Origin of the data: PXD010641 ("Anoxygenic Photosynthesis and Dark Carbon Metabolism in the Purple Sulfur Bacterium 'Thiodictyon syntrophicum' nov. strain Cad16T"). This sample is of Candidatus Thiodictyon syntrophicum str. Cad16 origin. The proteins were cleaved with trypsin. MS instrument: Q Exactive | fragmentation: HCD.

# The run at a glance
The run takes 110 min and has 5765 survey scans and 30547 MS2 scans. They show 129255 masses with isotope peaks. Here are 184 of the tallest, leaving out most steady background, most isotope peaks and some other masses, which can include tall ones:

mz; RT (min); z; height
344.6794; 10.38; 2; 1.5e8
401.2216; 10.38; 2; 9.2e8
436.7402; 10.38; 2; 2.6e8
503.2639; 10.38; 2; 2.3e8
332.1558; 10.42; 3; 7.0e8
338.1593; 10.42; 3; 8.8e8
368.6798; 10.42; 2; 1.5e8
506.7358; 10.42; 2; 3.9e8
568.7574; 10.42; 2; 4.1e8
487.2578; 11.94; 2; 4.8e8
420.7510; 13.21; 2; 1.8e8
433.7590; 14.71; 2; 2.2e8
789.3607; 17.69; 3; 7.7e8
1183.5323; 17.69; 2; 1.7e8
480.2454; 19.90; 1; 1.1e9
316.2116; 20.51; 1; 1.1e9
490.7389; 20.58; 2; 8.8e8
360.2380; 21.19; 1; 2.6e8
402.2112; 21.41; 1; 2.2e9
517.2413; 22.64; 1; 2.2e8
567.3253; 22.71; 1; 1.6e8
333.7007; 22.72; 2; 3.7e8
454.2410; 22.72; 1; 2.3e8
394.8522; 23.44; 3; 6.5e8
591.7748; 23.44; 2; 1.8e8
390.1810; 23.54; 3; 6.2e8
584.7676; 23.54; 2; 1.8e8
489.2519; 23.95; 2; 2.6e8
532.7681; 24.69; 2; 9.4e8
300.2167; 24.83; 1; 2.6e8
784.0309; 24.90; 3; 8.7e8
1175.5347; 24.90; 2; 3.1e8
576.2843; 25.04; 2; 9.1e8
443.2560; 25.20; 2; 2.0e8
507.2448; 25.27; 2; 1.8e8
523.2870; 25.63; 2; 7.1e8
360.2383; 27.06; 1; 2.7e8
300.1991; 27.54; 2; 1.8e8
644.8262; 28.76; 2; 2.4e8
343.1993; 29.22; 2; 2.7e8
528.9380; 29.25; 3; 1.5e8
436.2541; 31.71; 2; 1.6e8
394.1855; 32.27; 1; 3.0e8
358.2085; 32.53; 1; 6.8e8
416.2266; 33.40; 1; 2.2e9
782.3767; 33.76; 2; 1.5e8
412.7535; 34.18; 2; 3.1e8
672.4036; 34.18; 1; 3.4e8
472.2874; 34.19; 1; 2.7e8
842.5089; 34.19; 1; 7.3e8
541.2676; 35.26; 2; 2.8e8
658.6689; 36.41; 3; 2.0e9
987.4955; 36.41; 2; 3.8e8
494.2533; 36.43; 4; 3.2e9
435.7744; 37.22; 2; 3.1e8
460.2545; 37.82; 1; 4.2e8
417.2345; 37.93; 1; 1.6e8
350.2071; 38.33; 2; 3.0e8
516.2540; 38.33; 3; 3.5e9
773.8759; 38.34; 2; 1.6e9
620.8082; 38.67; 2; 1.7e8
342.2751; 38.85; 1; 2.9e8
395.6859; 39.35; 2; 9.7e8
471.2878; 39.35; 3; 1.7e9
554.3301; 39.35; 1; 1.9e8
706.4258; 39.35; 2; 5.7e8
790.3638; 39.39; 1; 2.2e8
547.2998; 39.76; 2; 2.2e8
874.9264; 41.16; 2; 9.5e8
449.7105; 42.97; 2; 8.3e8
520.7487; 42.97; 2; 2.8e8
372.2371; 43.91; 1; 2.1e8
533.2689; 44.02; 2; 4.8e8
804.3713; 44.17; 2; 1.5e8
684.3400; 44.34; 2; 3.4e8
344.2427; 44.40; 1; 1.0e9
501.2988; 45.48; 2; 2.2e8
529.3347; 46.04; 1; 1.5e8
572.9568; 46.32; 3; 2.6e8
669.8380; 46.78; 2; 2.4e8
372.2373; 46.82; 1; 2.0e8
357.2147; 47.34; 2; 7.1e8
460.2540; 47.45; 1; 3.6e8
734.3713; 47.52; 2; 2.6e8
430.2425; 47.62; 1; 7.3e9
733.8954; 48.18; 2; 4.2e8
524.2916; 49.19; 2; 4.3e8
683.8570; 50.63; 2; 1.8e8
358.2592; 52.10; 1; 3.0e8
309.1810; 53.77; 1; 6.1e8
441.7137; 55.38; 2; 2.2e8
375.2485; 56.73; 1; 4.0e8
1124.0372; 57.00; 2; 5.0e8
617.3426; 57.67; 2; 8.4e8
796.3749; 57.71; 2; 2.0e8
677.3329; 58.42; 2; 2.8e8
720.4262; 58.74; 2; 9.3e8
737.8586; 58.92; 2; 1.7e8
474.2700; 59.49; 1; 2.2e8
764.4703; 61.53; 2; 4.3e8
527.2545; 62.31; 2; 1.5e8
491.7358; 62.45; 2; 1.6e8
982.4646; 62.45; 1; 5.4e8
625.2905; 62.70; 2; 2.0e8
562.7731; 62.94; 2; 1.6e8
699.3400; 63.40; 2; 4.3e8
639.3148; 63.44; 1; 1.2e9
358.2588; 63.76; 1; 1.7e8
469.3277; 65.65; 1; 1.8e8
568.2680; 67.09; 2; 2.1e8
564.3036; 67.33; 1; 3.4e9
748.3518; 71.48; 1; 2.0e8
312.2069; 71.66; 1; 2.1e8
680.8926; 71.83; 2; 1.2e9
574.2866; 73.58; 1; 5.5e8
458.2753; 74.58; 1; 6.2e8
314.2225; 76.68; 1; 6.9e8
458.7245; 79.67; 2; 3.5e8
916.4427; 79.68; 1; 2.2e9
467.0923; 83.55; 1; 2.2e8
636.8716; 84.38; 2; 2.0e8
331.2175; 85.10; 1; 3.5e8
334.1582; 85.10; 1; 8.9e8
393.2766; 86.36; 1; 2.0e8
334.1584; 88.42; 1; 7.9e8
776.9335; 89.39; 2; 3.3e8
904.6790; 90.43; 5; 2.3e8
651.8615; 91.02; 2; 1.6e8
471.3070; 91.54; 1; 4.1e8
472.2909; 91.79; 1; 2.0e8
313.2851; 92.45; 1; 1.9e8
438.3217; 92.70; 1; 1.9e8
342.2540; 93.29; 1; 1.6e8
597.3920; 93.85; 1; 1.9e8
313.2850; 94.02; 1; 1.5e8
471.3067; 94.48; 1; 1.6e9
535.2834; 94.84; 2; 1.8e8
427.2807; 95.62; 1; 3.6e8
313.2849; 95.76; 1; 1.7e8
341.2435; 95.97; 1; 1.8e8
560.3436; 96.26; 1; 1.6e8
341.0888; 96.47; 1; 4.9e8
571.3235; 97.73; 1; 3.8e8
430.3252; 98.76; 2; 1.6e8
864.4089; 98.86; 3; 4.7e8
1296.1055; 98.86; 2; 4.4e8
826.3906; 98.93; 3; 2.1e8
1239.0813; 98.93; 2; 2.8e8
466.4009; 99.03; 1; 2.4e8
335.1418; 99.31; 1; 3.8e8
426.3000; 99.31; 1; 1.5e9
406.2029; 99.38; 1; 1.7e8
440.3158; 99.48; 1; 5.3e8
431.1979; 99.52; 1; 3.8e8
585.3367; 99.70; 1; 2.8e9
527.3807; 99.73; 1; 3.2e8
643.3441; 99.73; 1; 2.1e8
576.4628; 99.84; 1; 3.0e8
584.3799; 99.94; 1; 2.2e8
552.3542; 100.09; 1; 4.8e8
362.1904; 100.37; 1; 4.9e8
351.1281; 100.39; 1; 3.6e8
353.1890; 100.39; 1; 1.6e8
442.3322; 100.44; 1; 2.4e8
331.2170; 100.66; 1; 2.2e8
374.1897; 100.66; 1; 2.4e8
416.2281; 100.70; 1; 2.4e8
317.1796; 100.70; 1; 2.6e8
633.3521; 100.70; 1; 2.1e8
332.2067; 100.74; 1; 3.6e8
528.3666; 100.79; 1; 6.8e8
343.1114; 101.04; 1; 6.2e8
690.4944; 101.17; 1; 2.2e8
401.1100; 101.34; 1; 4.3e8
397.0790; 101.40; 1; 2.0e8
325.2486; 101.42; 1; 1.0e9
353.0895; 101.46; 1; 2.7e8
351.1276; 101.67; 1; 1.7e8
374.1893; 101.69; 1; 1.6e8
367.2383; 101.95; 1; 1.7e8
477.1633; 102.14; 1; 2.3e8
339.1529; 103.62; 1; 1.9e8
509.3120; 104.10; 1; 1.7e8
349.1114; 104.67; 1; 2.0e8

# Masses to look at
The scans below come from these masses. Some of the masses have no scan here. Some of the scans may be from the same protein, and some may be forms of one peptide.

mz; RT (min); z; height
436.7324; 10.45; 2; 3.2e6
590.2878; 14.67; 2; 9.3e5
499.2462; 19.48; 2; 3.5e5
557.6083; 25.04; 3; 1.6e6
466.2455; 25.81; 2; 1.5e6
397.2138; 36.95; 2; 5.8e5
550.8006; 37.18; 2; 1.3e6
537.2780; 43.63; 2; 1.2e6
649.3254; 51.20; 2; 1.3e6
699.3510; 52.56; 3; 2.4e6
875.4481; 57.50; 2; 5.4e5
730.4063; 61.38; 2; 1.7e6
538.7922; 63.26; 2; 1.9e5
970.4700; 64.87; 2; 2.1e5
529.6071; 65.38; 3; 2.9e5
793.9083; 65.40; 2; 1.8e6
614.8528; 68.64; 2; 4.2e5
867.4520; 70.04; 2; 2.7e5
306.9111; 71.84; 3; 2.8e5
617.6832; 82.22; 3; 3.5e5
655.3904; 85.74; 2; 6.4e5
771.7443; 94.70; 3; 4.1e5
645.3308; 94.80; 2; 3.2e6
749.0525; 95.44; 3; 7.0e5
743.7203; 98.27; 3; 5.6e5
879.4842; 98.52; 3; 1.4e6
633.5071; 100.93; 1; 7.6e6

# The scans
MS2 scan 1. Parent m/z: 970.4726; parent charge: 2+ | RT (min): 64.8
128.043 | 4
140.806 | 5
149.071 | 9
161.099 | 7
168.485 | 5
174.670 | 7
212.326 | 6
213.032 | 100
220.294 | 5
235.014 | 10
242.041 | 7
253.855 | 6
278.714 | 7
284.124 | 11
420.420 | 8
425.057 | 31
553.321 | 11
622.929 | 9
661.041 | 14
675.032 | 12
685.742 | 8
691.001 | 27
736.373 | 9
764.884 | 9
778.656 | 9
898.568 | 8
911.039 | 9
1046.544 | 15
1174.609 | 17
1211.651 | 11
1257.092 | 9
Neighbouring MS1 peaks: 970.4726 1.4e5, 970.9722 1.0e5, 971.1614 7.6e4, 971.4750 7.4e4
Ions assigned: y10 (1046.544), y12 +GA (1174.609), y15(2+) +PEA (736.373), y16(2+) +G (764.884), b3 +ADP (284.124)
Likeliest peptide: ADPAGGPEAGAGLIEIDSSGR 90%

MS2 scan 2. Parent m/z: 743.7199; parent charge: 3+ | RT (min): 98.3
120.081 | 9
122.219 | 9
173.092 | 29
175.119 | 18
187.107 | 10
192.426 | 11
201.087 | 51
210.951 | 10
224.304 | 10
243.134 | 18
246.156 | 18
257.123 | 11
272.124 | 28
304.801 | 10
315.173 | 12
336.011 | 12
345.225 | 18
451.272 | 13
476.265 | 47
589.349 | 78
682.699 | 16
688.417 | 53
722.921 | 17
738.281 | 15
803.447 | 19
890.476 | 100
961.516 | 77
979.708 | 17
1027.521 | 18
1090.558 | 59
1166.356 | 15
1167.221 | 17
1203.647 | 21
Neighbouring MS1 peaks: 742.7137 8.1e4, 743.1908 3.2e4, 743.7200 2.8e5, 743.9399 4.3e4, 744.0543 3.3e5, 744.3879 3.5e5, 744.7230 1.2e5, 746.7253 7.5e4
Ions assigned: y1 +R (175.119), y2 +A (246.156), y3 +V (345.225), y4 +M (476.265), y5 +I (589.349), y6 +V (688.417), y7 +D (803.447), y8 +S (890.476), y9 +A (961.516), y10 +E (1090.558), y11 +I (1203.647), b2 +AE (201.087), b3 +A (272.124), a2 (173.092), internal-EI (243.134)
Likeliest peptide: AEALNAVDEIIEASDVIMVAR 99%

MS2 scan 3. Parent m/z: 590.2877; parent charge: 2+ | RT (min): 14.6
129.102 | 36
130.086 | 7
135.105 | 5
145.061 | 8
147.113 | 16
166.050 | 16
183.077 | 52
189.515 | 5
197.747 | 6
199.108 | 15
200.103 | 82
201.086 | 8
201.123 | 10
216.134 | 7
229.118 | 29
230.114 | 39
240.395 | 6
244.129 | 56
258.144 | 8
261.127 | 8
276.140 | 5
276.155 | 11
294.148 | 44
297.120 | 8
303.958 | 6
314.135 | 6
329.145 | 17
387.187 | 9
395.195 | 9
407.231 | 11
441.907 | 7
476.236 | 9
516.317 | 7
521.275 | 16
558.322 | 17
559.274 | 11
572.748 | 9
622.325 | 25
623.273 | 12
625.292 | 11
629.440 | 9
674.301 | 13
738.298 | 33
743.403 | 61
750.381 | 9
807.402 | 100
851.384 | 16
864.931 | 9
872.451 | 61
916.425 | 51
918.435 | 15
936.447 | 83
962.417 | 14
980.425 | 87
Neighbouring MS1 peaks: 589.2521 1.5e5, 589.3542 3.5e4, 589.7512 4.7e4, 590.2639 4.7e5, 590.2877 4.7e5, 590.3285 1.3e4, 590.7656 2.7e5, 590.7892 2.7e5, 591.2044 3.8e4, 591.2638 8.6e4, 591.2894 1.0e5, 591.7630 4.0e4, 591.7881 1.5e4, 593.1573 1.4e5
Ions assigned: y1 +K (147.113), y2 +M[Oxidation] (294.148), y3 +I (407.231), y4 +N (521.275), y5 +T (622.325), y6 +Q (750.381), y7 +G (807.402), y8 +E (936.447), b2 +SG (145.061), b3 +V (244.129), y1-H2O (129.102), y1-NH3 (130.086), y2-H2O (276.140), y5-CH4SO (558.322), y7-CH4SO (743.403), y7-H2O(2+) (395.195), y8-CH4SO (872.451), y8-H2O (918.435), a3 (216.134)
Likeliest peptide: SGVEGQTNIM[Oxidation]K 99%
Probably mixed in: AQELDM[Oxidation]AEEK, charge 2, m/z 590.26; its peaks: b2 (200.103), y2 (276.155), b3 (329.145), y4 (476.236), y5 (623.273), y6 (738.298), y7 (851.384), y8 (980.425)

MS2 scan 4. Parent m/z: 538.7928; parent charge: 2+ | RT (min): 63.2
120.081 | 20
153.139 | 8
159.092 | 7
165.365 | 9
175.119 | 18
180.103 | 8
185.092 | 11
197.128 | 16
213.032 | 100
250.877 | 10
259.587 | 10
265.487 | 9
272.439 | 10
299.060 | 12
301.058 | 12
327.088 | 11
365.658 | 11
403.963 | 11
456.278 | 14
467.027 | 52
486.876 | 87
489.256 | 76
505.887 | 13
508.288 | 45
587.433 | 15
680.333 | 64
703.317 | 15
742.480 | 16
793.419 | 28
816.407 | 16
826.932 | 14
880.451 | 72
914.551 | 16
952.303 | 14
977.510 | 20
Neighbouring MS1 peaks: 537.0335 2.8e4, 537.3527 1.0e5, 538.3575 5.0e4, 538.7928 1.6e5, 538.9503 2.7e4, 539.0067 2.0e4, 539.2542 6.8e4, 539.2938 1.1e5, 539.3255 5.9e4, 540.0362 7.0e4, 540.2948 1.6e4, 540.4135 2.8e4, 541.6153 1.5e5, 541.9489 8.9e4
Ions assigned: y1 +R (175.119), y4 +FVS (508.288), y6 +GD (680.333), y7 +L (793.419), y8 +S (880.451), y9 +P (977.510), y9(2+) (489.256), b2 +VP (197.128), internal-PS (185.092), Imm-F (120.081)
Likeliest peptide: VPSLGDFVSR 99%

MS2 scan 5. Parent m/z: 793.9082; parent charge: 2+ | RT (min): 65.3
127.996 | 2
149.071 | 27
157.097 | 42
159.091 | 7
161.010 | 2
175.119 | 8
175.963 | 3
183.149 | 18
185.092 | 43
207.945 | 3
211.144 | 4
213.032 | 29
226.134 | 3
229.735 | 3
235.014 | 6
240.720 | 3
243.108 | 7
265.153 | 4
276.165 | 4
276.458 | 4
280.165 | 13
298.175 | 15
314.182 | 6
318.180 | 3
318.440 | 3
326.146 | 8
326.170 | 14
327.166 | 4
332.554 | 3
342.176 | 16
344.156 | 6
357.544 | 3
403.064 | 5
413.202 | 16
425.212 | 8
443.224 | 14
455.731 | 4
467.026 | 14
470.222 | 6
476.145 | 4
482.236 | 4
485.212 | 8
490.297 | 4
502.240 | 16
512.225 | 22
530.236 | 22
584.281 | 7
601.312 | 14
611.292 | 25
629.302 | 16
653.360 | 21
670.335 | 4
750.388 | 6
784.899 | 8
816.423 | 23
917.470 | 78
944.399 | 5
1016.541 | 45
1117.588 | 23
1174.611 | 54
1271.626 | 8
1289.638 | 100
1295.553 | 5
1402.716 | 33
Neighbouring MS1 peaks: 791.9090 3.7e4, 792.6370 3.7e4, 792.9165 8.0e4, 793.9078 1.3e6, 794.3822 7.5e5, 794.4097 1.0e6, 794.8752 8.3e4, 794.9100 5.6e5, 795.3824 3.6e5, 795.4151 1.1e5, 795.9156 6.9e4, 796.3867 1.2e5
Ions assigned: y1 +R (175.119), y2 +T (276.165), y4 +TI (490.297), y5 +Y (653.360), y6 +Y (816.423), y7 +T (917.470), y8 +V (1016.541), y9 +T (1117.588), y10 +G (1174.611), y11 +D (1289.638), y12 +I (1402.716), y13(2+) +P (750.388), b2 +SP (185.092), b3 +I (298.175), b4 +D (413.202), b5 +G (470.222), b7 +TV (670.335), y11-H2O (1271.626), b3-H2O (280.165), a2 (157.097), precursor-H2O(2+) (784.899), internal-PI-CO (183.149), internal-PI (211.144), internal-PID (326.170)
Likeliest peptide: SPIDGTVTYYTITR 99%

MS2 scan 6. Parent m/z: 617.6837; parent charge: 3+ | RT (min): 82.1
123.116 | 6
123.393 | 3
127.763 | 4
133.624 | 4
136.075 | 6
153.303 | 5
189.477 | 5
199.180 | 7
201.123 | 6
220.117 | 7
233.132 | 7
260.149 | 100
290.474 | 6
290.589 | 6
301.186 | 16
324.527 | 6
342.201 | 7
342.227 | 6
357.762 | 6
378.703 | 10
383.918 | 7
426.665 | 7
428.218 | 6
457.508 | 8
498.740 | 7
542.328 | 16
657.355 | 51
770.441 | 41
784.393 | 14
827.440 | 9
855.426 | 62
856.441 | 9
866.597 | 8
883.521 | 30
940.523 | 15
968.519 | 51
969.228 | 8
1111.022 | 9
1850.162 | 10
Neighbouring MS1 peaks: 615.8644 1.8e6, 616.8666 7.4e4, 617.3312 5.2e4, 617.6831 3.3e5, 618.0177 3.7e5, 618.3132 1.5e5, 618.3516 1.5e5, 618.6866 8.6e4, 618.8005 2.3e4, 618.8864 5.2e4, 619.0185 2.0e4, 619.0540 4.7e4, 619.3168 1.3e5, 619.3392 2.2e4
Ions assigned: y3 +GPK (301.186), y5 +LQ (542.328), y6 +D (657.355), y7 +L (770.441), y8 +L (883.521), b8 (784.393), b9 +A (855.426), b9(2+) (428.218), b10 +I (968.519), a9 (827.440), a10 (940.523), internal-LLD (342.201)
Likeliest peptide: AGAADREIAILLDLQGPK 90%

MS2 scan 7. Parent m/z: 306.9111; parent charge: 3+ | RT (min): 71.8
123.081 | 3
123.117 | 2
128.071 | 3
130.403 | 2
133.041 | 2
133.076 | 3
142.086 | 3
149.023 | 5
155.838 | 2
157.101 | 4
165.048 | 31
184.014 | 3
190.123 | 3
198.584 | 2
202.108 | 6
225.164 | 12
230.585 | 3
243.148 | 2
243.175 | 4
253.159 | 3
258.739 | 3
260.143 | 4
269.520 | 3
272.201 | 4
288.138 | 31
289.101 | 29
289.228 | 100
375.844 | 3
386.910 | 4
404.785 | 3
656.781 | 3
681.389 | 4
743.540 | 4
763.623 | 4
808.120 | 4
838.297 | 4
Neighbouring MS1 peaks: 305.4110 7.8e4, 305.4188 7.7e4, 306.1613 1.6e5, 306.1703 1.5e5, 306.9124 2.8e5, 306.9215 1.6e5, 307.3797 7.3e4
Ions assigned: none
Likeliest peptide: not identified

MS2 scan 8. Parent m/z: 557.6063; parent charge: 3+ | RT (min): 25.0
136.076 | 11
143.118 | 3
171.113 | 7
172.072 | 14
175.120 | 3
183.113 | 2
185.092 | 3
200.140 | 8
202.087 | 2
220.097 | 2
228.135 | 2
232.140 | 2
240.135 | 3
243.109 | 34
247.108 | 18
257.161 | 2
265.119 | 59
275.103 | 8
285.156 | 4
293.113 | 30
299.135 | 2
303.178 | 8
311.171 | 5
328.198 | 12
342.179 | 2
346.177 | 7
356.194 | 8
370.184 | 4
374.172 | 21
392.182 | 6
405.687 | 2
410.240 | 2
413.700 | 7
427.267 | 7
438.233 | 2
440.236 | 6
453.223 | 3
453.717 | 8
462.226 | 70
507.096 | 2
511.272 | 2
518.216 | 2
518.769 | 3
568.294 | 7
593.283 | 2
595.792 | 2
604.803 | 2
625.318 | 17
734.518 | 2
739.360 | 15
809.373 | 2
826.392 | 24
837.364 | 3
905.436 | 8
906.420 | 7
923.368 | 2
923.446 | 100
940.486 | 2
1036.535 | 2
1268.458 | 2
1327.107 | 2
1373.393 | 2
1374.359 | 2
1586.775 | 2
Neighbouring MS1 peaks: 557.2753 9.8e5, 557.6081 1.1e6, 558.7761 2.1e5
Ions assigned: none
Likeliest peptide: unassigned

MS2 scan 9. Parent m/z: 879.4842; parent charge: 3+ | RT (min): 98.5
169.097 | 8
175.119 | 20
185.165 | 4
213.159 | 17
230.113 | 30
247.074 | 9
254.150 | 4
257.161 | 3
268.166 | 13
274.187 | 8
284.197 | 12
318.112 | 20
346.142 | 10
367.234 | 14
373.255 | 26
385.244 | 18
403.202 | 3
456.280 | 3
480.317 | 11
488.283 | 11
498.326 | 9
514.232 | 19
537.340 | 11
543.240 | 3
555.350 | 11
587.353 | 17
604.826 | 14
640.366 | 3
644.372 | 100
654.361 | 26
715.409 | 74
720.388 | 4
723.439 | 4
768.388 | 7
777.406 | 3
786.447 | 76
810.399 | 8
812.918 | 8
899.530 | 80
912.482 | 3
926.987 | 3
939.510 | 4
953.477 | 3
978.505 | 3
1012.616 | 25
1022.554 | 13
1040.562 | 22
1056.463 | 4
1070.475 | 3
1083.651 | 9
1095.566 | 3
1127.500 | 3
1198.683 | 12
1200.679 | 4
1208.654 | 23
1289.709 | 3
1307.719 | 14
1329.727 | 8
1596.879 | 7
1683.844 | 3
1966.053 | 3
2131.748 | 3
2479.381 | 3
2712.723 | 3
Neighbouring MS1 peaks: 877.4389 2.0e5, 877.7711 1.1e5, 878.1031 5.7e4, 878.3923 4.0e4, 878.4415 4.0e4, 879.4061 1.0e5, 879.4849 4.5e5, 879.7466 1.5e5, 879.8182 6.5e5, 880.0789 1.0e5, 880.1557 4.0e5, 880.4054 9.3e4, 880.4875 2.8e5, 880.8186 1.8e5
Ions assigned: y1 +R (175.119), y2 +V (274.187), y3 +V (373.255), y4 +D (488.283), y5 +V (587.353), y6 +G (644.372), y7 +A (715.409), y8 +A (786.447), y9 +I (899.530), y10 +I (1012.616), y11 +A (1083.651), y12 +D (1198.683), y13 +M (1329.727), y16 +PAV (1596.879), b2 +IV (213.159), b3 +A (284.197), b4 +T (385.244), b5 +L (498.326), b6 +G (555.350), b8 +PA (723.439), b10 +TD (939.510), b11 +T (1040.562), b13 +PA (1208.654), b14 +V (1307.719), y2-NH3 (257.161), b4-H2O (367.234), b5-H2O (480.317), b6-H2O (537.340), b11-H2O (1022.554), b14-H2O (1289.709), a2 (185.165), internal-PA (169.097), internal-MD (247.074), internal-LGP (268.166), internal-MDA (318.112), internal-VMD (346.142), internal-PAVMD (514.232)
Likeliest peptide: IVATLGPATDTPAVMDAIIAAGVDVVR 99%

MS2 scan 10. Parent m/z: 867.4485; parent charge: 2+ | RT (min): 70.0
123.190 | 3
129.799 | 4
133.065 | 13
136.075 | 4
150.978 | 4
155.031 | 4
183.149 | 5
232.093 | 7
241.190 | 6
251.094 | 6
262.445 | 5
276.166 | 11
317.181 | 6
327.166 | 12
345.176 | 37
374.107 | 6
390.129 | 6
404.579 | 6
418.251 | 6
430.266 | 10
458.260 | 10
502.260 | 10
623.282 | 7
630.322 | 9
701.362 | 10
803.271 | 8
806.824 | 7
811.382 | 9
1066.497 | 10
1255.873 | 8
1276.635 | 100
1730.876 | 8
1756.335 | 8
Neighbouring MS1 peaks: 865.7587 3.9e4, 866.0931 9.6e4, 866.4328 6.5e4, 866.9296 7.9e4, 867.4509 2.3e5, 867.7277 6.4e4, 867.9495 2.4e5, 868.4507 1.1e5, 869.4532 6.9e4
Ions assigned: y2 +TR (276.166), y4 +PE (502.260), y6 +GA (630.322), y7 +A (701.362), y10 +YAM (1066.497), y12 +PI (1276.635), b4 (345.176), b5 +I (458.260), b4-H2O (327.166), a4 (317.181), a5 (430.266), internal-SSG (232.093), Imm-Y (136.075)
Likeliest peptide: ISSGIPIYAMAGAPETR 90%

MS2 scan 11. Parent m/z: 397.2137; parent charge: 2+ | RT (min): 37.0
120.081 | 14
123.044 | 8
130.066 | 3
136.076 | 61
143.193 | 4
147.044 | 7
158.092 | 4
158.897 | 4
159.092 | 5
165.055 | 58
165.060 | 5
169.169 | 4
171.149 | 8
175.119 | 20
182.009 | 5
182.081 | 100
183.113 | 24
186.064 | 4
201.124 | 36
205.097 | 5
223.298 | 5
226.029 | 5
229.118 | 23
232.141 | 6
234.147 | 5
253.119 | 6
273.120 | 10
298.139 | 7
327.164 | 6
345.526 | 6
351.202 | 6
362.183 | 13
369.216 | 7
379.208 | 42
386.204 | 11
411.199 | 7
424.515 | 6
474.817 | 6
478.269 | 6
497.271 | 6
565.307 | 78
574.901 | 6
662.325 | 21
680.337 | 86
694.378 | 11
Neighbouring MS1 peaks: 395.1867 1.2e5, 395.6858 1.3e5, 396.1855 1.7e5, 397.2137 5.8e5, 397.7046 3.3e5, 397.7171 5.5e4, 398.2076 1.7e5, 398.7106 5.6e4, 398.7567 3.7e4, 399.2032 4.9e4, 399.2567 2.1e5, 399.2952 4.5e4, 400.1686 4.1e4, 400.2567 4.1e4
Ions assigned: y1 +R (175.119), y2 +G (232.141), y3 +F (379.208), y5 +SV (565.307), y6 +D (680.337), b2 +ID (229.118), y1-NH3 (158.092), y3-NH3 (362.183), y6-H2O (662.325), b3-H2O (298.139), a2 (201.124), internal-FG (205.097), Imm-F (120.081)
Likeliest peptide: IDSVFGR 99%

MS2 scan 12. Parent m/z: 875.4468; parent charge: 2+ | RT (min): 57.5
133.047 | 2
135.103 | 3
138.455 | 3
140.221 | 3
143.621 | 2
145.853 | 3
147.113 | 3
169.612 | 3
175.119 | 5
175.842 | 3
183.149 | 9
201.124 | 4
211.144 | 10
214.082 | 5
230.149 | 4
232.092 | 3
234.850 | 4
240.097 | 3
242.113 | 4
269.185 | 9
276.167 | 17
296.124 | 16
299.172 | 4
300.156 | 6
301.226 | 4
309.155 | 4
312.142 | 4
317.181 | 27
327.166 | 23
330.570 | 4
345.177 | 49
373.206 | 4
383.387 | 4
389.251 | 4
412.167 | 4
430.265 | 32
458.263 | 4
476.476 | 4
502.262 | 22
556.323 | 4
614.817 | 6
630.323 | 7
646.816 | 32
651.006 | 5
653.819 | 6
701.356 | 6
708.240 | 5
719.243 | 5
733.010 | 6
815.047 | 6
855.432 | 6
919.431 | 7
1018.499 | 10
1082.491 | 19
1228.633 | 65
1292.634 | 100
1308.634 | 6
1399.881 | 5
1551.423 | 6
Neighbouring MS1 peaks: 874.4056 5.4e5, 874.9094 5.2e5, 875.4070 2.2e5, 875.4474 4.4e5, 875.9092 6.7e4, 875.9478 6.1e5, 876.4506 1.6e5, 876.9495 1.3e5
Relative to scan 10, the neutral mass is about 16.00 Da heavier. The peaks in common include that scan's b4, b5, y2, y4, y6 and y7. Moved by the same mass: scan 10's y10 to 1082.491, y12 to 1292.634.
Ions assigned: y1 +R (175.119), y2 +T (276.167), y4 +PE (502.262), y6 +GA (630.323), y7 +A (701.356), y9 +AM[Oxidation] (919.431), y10 +Y (1082.491), y12 +PI (1292.634), y12(2+) (646.816), b2 +IS (201.124), b4 +SG (345.177), b5 +I (458.263), y9-CH4SO (855.432), y10-CH4SO (1018.499), y12-CH4SO (1228.633), y12-CH4SO(2+) (614.817), b4-H2O (327.166), a4 (317.181), a5 (430.265), internal-IP-CO (183.149), internal-IP (211.144), internal-SSG-H2O (214.082), internal-SSG (232.092)
Likeliest peptide: ISSGIPIYAM[Oxidation]AGAPETR 99%

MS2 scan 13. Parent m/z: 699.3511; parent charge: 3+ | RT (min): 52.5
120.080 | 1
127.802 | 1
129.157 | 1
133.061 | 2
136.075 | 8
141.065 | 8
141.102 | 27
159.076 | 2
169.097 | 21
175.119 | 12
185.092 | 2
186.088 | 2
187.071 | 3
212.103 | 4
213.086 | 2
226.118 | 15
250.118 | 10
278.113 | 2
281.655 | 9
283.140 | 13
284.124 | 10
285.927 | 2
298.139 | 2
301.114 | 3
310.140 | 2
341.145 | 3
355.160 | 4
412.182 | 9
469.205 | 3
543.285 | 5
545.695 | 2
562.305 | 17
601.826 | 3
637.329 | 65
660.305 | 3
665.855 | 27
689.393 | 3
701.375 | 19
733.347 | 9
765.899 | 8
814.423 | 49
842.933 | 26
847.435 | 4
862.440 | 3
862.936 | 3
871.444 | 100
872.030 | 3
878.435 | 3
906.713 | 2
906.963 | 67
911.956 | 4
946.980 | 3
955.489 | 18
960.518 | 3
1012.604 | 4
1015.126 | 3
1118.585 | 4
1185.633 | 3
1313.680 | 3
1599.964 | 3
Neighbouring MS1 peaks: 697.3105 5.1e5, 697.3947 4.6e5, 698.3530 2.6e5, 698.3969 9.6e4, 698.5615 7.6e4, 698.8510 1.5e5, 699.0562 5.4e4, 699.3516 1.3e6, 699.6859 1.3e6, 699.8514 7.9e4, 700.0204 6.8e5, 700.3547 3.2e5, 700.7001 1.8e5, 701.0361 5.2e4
Relative to scan 1, this peptide measures about 156.10 Da heavier. Recurring here: scan 1's b3. Moved by the same mass, divided by the ion's charge: scan 1's y15(2+) to 814.423 (y16(2+) here), y16(2+) to 842.933 (y17(2+) here).
Ions assigned: y1 +R (175.119), y5 (562.305), y5(2+) (281.655), y11(2+) (601.826), y13(2+) +GA (665.855), y14(2+) +A (701.375), y15(2+) +E (765.899), y16(2+) +P (814.423), y17(2+) +G (842.933), y18(2+) +G (871.444), y19(2+) +A (906.963), y20(2+) +P (955.489), y20(3+) (637.329), b2 +AD (187.071), b3 +P (284.124), b4 +A (355.160), b5 +G (412.182), b6 +G (469.205), y6-NH3 (660.305), y13-NH3 (1313.680), y18-H2O(2+) (862.440), y18-NH3(2+) (862.936), y20-NH3(2+) (946.980), a2 (159.076), internal-PA-CO (141.102), internal-PA (169.097), internal-DP-CO (185.092), internal-AGG (186.088), internal-GGP (212.103), internal-DP (213.086), internal-PAG (226.118), internal-PAGG (283.140), internal-PEA (298.139), internal-DPAG (341.145)
Likeliest peptide: ADPAGGPEAGAGLIEIDSSGRR 99%

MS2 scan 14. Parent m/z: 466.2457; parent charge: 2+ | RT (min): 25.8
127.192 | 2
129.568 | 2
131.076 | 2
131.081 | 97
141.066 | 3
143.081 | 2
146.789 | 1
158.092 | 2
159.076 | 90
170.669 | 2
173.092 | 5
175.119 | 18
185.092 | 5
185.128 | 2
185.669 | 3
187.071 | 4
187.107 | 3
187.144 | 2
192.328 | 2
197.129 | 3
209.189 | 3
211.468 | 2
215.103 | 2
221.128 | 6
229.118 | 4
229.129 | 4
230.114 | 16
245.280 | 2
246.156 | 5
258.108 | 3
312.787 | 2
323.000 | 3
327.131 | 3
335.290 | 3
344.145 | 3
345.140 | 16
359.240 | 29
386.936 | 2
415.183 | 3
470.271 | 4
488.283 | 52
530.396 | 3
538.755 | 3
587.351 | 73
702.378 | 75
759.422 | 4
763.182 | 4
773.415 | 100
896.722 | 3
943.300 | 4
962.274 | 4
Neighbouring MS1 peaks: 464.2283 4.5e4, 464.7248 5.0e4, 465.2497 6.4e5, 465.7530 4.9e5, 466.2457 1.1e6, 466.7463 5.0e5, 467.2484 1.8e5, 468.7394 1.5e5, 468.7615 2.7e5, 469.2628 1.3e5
Ions assigned: y1 +R (175.119), y2 +A (246.156), y3 +L (359.240), y4 +E (488.283), y5 +V (587.351), y6 +D (702.378), y7 +A (773.415), b2 +SA (159.076), b3 +A (230.114), b4 +D (345.140), y1-NH3 (158.092), y2-NH3 (229.129), y4-H2O (470.271), b2-H2O (141.066), b4-H2O (327.131), a2 (131.081), internal-AA (143.081), internal-LA (185.128), internal-AD (187.071), internal-DV-CO (187.107), internal-DV (215.103), internal-VE (229.118), internal-AAD (258.108), internal-DVE (344.145), internal-ADVE (415.183)
Likeliest peptide: SAADVELAR 99%

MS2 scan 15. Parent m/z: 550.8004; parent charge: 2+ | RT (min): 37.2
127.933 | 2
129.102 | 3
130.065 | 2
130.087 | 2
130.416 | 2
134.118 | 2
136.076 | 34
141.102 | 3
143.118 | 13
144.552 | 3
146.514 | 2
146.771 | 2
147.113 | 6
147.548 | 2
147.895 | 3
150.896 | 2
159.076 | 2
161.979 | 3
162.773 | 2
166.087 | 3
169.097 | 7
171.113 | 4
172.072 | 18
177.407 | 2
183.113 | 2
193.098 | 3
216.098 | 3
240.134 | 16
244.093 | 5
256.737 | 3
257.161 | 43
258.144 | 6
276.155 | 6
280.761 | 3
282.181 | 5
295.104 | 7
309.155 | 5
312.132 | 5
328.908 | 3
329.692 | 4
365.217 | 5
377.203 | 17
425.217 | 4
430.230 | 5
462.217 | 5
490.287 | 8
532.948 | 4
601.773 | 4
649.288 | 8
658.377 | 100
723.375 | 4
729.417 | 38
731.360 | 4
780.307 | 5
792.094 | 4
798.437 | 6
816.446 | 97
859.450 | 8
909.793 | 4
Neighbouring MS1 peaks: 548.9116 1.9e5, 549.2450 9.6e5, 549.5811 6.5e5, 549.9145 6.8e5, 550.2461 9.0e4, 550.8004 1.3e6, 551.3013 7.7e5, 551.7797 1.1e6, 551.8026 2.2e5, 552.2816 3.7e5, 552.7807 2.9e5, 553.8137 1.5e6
Ions assigned: y1 +K (147.113), y2 +E (276.155), y3 +T (377.203), y4 +L (490.287), y6 +PA (658.377), y6(2+) (329.692), y7 +A (729.417), y8 +S (816.446), b3 +GGG (172.072), y1-H2O (129.102), y1-NH3 (130.087), y2-H2O (258.144), y8-H2O (798.437), b6-H2O (425.217), internal-AP-CO (141.102), internal-GL-CO (143.118), internal-SA (159.076), internal-AP (169.097), internal-GL (171.113), internal-APA (240.134), internal-PAL (282.181)
Likeliest peptide: GGGLSAPALTEK 99%

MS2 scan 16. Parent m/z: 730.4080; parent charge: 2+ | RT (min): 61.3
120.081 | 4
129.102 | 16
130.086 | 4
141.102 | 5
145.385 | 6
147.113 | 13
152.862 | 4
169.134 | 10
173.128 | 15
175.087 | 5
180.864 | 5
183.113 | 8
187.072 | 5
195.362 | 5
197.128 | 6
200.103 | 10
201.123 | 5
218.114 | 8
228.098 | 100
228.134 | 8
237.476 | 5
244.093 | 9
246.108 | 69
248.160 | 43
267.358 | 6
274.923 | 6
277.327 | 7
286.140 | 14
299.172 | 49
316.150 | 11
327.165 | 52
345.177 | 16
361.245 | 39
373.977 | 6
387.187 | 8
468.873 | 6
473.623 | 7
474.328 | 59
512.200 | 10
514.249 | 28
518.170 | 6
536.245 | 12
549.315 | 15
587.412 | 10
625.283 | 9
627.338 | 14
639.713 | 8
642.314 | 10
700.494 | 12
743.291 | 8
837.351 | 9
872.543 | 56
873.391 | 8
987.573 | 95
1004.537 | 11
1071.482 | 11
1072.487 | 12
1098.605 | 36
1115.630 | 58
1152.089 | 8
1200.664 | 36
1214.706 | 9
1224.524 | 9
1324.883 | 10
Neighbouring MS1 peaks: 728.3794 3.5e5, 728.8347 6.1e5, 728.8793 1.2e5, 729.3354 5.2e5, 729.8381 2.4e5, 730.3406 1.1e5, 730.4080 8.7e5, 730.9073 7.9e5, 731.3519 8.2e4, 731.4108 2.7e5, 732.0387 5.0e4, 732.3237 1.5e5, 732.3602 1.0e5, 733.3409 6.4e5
Ions assigned: y1 +K (147.113), y2 +T (248.160), y3 +I (361.245), y4 +I (474.328), y5 +I (587.412), y6 +L (700.494), y8 +GD (872.543), y9 +D (987.573), y10 +Q (1115.630), y11 +V (1214.706), b3 +SGT (246.108), b4 +V (345.177), b9 (873.391), y1-H2O (129.102), y1-NH3 (130.086), y10-NH3 (1098.605), y10-H2O(2+) (549.315), b3-H2O (228.098), b4-H2O (327.165), b8-NH3 (743.291), a3 (218.114), internal-TV-CO (173.128), internal-TV-H2O (183.113), internal-TV (201.123), internal-VQ (228.134), internal-QD (244.093), internal-GDL (286.140)
Likeliest peptide: SGTVQDGDLIIITK 99%

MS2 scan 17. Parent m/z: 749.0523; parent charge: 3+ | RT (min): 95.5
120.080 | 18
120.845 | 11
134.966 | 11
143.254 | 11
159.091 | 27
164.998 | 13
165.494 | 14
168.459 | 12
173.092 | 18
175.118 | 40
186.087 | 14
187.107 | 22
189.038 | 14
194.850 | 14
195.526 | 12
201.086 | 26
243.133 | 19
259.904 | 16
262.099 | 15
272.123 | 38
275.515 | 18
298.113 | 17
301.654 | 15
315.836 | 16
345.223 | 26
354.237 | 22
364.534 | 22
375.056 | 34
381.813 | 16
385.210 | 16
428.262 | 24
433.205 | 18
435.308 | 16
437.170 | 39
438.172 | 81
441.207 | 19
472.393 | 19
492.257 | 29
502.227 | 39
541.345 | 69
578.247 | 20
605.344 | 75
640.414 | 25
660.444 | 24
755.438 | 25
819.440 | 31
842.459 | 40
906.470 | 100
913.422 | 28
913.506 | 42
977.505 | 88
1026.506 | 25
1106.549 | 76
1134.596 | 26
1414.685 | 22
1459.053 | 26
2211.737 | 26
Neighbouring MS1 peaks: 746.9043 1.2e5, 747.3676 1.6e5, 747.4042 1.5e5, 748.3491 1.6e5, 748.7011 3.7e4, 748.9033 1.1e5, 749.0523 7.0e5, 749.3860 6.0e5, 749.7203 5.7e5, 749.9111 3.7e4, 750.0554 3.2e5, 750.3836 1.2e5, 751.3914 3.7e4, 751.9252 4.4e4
Against scan 2, this peptide measures about 16.00 Da heavier. Shared peaks include that scan's b2, b3, y1 and y3. Moved by the same mass: that scan's y4 to 492.257, y5 to 605.344, y7 to 819.440, y8 to 906.470, y9 to 977.505.
Ions assigned: y1 +R (175.118), y3 +VA (345.223), y4 +M[Oxidation] (492.257), y5 +I (605.344), y7 +DV (819.440), y8 +S (906.470), y9 +A (977.505), y10 +E (1106.549), b2 +AE (201.086), b3 +A (272.123), b4 +L (385.210), b9 (913.422), b10 +I (1026.506), y4-CH4SO (428.262), y5-CH4SO (541.345), y6-CH4SO (640.414), y7-CH4SO (755.438), y9-CH4SO (913.506), a2 (173.092)
Likeliest peptide: AEALNAVDEIIEASDVIM[Oxidation]VAR 99%

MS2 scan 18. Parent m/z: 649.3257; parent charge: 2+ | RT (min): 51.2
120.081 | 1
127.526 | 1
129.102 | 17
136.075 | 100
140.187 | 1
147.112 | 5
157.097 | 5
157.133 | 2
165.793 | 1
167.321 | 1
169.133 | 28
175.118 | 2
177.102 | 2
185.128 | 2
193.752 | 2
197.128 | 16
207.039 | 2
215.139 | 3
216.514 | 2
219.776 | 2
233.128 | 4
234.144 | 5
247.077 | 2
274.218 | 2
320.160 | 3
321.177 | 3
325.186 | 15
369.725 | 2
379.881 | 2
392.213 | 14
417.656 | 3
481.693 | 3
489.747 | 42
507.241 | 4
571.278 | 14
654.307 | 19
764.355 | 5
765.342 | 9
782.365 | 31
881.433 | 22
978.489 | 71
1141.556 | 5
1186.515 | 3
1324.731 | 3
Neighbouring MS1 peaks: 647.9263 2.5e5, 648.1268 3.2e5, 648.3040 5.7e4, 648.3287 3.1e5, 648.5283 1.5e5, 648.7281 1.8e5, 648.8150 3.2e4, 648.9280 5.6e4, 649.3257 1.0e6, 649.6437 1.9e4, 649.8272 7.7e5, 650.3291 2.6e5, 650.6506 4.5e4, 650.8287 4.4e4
Ions assigned: y1 +K (147.112), y2 +S (234.144), y3 +S (321.177), y4 +A (392.213), y5 +D (507.241), y6 +F (654.307), y7 +Q (782.365), y8 +V (881.433), y9 +P (978.489), y9(2+) (489.747), y10 +Y (1141.556), y10(2+) (571.278), b2 +GV (157.097), b3 +Y (320.160), y7-H2O (764.355), y7-NH3 (765.342), a2 (129.102), internal-PV-CO (169.133), internal-PV (197.128), internal-PVQ (325.186), Imm-F (120.081), Imm-Y (136.075)
Likeliest peptide: GVYPVQFDASSK 99%

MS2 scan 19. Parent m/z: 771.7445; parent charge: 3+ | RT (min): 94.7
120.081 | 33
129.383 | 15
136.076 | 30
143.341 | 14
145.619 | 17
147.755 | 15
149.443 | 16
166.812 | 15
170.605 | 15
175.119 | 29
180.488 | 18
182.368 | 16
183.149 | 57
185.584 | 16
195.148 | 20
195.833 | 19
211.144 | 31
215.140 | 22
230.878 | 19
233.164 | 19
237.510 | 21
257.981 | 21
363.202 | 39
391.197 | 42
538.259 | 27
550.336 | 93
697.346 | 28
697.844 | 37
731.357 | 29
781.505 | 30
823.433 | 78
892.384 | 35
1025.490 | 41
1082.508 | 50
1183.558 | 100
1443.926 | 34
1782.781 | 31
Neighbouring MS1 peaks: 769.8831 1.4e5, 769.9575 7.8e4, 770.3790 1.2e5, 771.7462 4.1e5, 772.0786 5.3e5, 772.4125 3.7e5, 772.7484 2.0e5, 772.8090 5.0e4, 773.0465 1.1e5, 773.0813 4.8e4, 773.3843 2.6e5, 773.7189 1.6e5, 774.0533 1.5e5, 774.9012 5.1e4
Ions assigned: y1 +R (175.119), y4 +YLV (550.336), y7 +TGD (823.433), y9 +SD (1025.490), y10 +G (1082.508), y11 +T (1183.558), y13(2+) +PI (697.346), b4 (391.197), a4 (363.202), internal-LP-CO (183.149), internal-LP (211.144), internal-IT (215.140), Imm-F (120.081), Imm-Y (136.076), y13(2+) iso1 (697.844)
Likeliest peptide: IGGYIFVGLPITGSDTGDYLVR 90%

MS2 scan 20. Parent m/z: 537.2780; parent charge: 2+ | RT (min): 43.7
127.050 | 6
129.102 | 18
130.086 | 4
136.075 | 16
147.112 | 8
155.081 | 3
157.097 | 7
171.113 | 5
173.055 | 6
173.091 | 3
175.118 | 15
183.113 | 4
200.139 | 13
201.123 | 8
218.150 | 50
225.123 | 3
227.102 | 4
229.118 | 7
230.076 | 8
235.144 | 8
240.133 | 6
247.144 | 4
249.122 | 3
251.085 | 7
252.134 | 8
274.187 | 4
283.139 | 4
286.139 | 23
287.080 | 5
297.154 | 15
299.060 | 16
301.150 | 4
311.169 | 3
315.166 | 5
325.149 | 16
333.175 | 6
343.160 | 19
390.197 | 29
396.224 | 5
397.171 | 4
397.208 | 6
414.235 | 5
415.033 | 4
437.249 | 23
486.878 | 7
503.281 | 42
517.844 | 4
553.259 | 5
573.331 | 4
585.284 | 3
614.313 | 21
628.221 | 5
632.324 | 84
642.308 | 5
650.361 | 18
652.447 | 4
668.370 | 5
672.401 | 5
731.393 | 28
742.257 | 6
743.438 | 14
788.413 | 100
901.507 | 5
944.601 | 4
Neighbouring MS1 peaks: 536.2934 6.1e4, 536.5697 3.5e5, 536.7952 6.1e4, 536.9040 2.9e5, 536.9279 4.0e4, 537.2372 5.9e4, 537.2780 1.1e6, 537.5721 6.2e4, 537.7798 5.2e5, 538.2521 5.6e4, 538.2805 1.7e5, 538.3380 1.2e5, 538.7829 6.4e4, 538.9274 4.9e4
Ions assigned: y1 +K (147.112), y2 +A (218.150), y3 +D (333.175), y4 +G (390.197), y5 +I (503.281), y6 +E (632.324), y7 +V (731.393), y8 +G (788.413), b2 +GD (173.055), b3 +L (286.139), b4 +G (343.160), y1-H2O (129.102), y1-NH3 (130.086), y2-H2O (200.139), y2-NH3 (201.123), y3-H2O (315.166), y6-H2O (614.313), b4-H2O (325.149), b6-H2O (553.259), internal-GV (157.097), internal-LG (171.113), internal-DL (229.118)
Likeliest peptide: GDLGVEIGDAK 99%

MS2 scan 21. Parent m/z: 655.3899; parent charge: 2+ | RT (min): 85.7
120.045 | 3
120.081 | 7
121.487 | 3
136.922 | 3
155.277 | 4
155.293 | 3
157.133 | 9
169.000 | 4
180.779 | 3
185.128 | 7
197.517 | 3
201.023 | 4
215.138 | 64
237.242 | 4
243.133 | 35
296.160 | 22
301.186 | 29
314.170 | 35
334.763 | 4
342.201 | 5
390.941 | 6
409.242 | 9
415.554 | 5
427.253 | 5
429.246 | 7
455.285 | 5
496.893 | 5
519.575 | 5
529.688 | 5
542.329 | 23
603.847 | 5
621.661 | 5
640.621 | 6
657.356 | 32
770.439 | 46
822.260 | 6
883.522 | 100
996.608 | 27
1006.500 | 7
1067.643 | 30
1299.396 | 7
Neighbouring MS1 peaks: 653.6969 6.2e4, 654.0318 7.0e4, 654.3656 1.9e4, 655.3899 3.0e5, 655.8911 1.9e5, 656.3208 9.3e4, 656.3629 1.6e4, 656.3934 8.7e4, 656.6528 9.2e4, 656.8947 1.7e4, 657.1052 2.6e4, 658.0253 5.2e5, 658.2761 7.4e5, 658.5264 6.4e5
Compared with scan 6, this peptide measures about 541.26 Da lighter. Recurring here: that scan's y3, y5, y6, y7 and y8. Moved by the same mass: that scan's b8 to 243.133 (b2 here), b9 to 314.170 (b3 here), b10 to 427.253 (b4 here).
Ions assigned: y3 +GPK (301.186), y4 +Q (429.246), y5 +L (542.329), y6 +D (657.356), y7 +L (770.439), y8 +L (883.522), y9 +I (996.608), y10 +A (1067.643), b2 +EI (243.133), b3 +A (314.170), b4 +I (427.253), b3-H2O (296.160), b4-H2O (409.242), a2 (215.138), internal-IA-CO (157.133), internal-IA (185.128), internal-LLD (342.201), internal-ILLD (455.285)
Likeliest peptide: EIAILLDLQGPK 99%

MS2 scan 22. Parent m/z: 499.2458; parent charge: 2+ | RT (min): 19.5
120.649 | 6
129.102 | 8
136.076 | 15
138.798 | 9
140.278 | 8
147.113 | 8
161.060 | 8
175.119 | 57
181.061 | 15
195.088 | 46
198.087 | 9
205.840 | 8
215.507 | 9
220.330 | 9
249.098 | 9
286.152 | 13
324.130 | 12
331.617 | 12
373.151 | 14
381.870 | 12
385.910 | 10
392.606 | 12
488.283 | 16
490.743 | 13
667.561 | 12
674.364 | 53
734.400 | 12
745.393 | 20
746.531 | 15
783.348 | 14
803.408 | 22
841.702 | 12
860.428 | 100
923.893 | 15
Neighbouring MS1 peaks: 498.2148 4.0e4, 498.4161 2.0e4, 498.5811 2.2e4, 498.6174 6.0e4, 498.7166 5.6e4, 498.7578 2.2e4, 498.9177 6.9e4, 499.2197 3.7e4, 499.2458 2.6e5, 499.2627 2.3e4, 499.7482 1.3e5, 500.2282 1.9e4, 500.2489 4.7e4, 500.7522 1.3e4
Ions assigned: y1 +R (175.119), y4 +IAE (488.283), y5 +W (674.364), y6 +E (803.408), y7 +G (860.428), b2 +HG (195.088), b3 +E (324.130), y2-H2O (286.152), internal-GEW (373.151)
Likeliest peptide: HGEWIAER 99%

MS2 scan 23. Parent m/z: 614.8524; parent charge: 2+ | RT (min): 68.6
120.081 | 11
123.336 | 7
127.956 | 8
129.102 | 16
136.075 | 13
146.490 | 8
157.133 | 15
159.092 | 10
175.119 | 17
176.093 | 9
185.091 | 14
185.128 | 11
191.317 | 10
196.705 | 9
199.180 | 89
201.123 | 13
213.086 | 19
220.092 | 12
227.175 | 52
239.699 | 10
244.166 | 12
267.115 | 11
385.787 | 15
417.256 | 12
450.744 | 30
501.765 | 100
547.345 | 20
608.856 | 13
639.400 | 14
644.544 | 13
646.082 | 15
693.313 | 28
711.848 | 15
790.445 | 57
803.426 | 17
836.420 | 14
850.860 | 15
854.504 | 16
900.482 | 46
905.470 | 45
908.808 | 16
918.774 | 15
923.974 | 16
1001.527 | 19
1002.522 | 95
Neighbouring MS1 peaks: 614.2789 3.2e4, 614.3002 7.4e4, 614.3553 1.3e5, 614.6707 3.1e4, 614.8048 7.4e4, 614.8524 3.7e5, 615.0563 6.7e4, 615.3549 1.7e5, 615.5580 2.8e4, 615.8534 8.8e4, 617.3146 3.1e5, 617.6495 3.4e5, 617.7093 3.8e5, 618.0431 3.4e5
Ions assigned: y5 (547.345), y7 +GW (790.445), y8 +D (905.470), y9 +P (1002.522), y9(2+) (501.765), b2 +LL (227.175), y1-H2O (129.102), a2 (199.180), internal-PD-CO (185.091), internal-TV (201.123), internal-PD (213.086), Imm-W (159.092)
Likeliest peptide: LLPDGWTVVTK 75%

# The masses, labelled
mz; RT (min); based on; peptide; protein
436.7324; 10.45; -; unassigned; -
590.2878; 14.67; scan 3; SGVEGQTNIM[Oxidation]K; Pyruvate kinase (A0A2K8U431)
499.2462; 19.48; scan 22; HGEWIAER; Histidine kinase (A0A2K8UDD6)
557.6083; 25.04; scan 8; unassigned; -
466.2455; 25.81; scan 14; SAADVELAR; Pyruvate kinase (A0A2K8U431)
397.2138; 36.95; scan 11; IDSVFGR; Pyruvate kinase (A0A2K8U431)
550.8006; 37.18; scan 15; GGGLSAPALTEK; Pyruvate kinase (A0A2K8U431)
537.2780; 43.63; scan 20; GDLGVEIGDAK; Pyruvate kinase (A0A2K8U431)
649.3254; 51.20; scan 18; GVYPVQFDASSK; Pyruvate kinase (A0A2K8U431)
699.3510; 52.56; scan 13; ADPAGGPEAGAGLIEIDSSGRR; General secretion pathway protein GspH (A0A2K8U8V0)
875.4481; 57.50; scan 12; ISSGIPIYAM[Oxidation]AGAPETR; Pyruvate kinase (A0A2K8U431)
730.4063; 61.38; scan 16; SGTVQDGDLIIITK; Pyruvate kinase (A0A2K8U431)
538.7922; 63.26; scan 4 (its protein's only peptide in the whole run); VPSLGDFVSR; Type VI secretion-associated protein (A0A2K8UB51) (rests on one peptide)
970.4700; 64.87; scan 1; ADPAGGPEAGAGLIEIDSSGR; General secretion pathway protein GspH (A0A2K8U8V0)
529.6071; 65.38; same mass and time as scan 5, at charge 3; SPIDGTVTYYTITR; General secretion pathway protein GspH (A0A2K8U8V0)
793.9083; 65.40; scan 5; SPIDGTVTYYTITR; General secretion pathway protein GspH (A0A2K8U8V0)
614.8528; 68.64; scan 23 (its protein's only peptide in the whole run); LLPDGWTVVTK (uncertain); map, if the peptide is right (rests on one peptide)
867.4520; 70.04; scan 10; ISSGIPIYAMAGAPETR; Pyruvate kinase (A0A2K8U431)
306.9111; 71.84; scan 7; unassigned; -
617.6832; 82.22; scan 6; AGAADREIAILLDLQGPK; Pyruvate kinase (A0A2K8U431)
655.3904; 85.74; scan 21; EIAILLDLQGPK; Pyruvate kinase (A0A2K8U431)
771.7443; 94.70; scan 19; IGGYIFVGLPITGSDTGDYLVR; Histidine kinase (A0A2K8UDD6)
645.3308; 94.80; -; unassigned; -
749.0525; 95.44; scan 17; AEALNAVDEIIEASDVIM[Oxidation]VAR; Pyruvate kinase (A0A2K8U431)
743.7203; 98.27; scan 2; AEALNAVDEIIEASDVIMVAR; Pyruvate kinase (A0A2K8U431)
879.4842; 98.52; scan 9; IVATLGPATDTPAVMDAIIAAGVDVVR; Pyruvate kinase (A0A2K8U431)
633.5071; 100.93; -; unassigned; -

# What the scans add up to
- Scans 1, 5 and 13: 3 peptides of General secretion pathway protein GspH (THSYN_13290, A0A2K8U8V0, Candidatus Thiodictyon). These scans cover residues 96-109 and 136-157 of its 176 residues.
- Scans 2, 3, 6, 9, 10, 11, 12, 14, 15, 16, 17, 18, 20 and 21: 12 peptides of Pyruvate kinase (THSYN_04830, A0A2K8U431, Candidatus Thiodictyon). These scans cover residues 7-33, 55-72, 163-174, 197-205, 224-255, 346-352, 389-405, 413-424, 440-453 and 457-467 of its 480 residues.
- Scans 19 and 22: 2 peptides of Histidine kinase (THSYN_23350, A0A2K8UDD6, Candidatus Thiodictyon). These scans cover residues 114-121 and 239-260 of its 373 residues.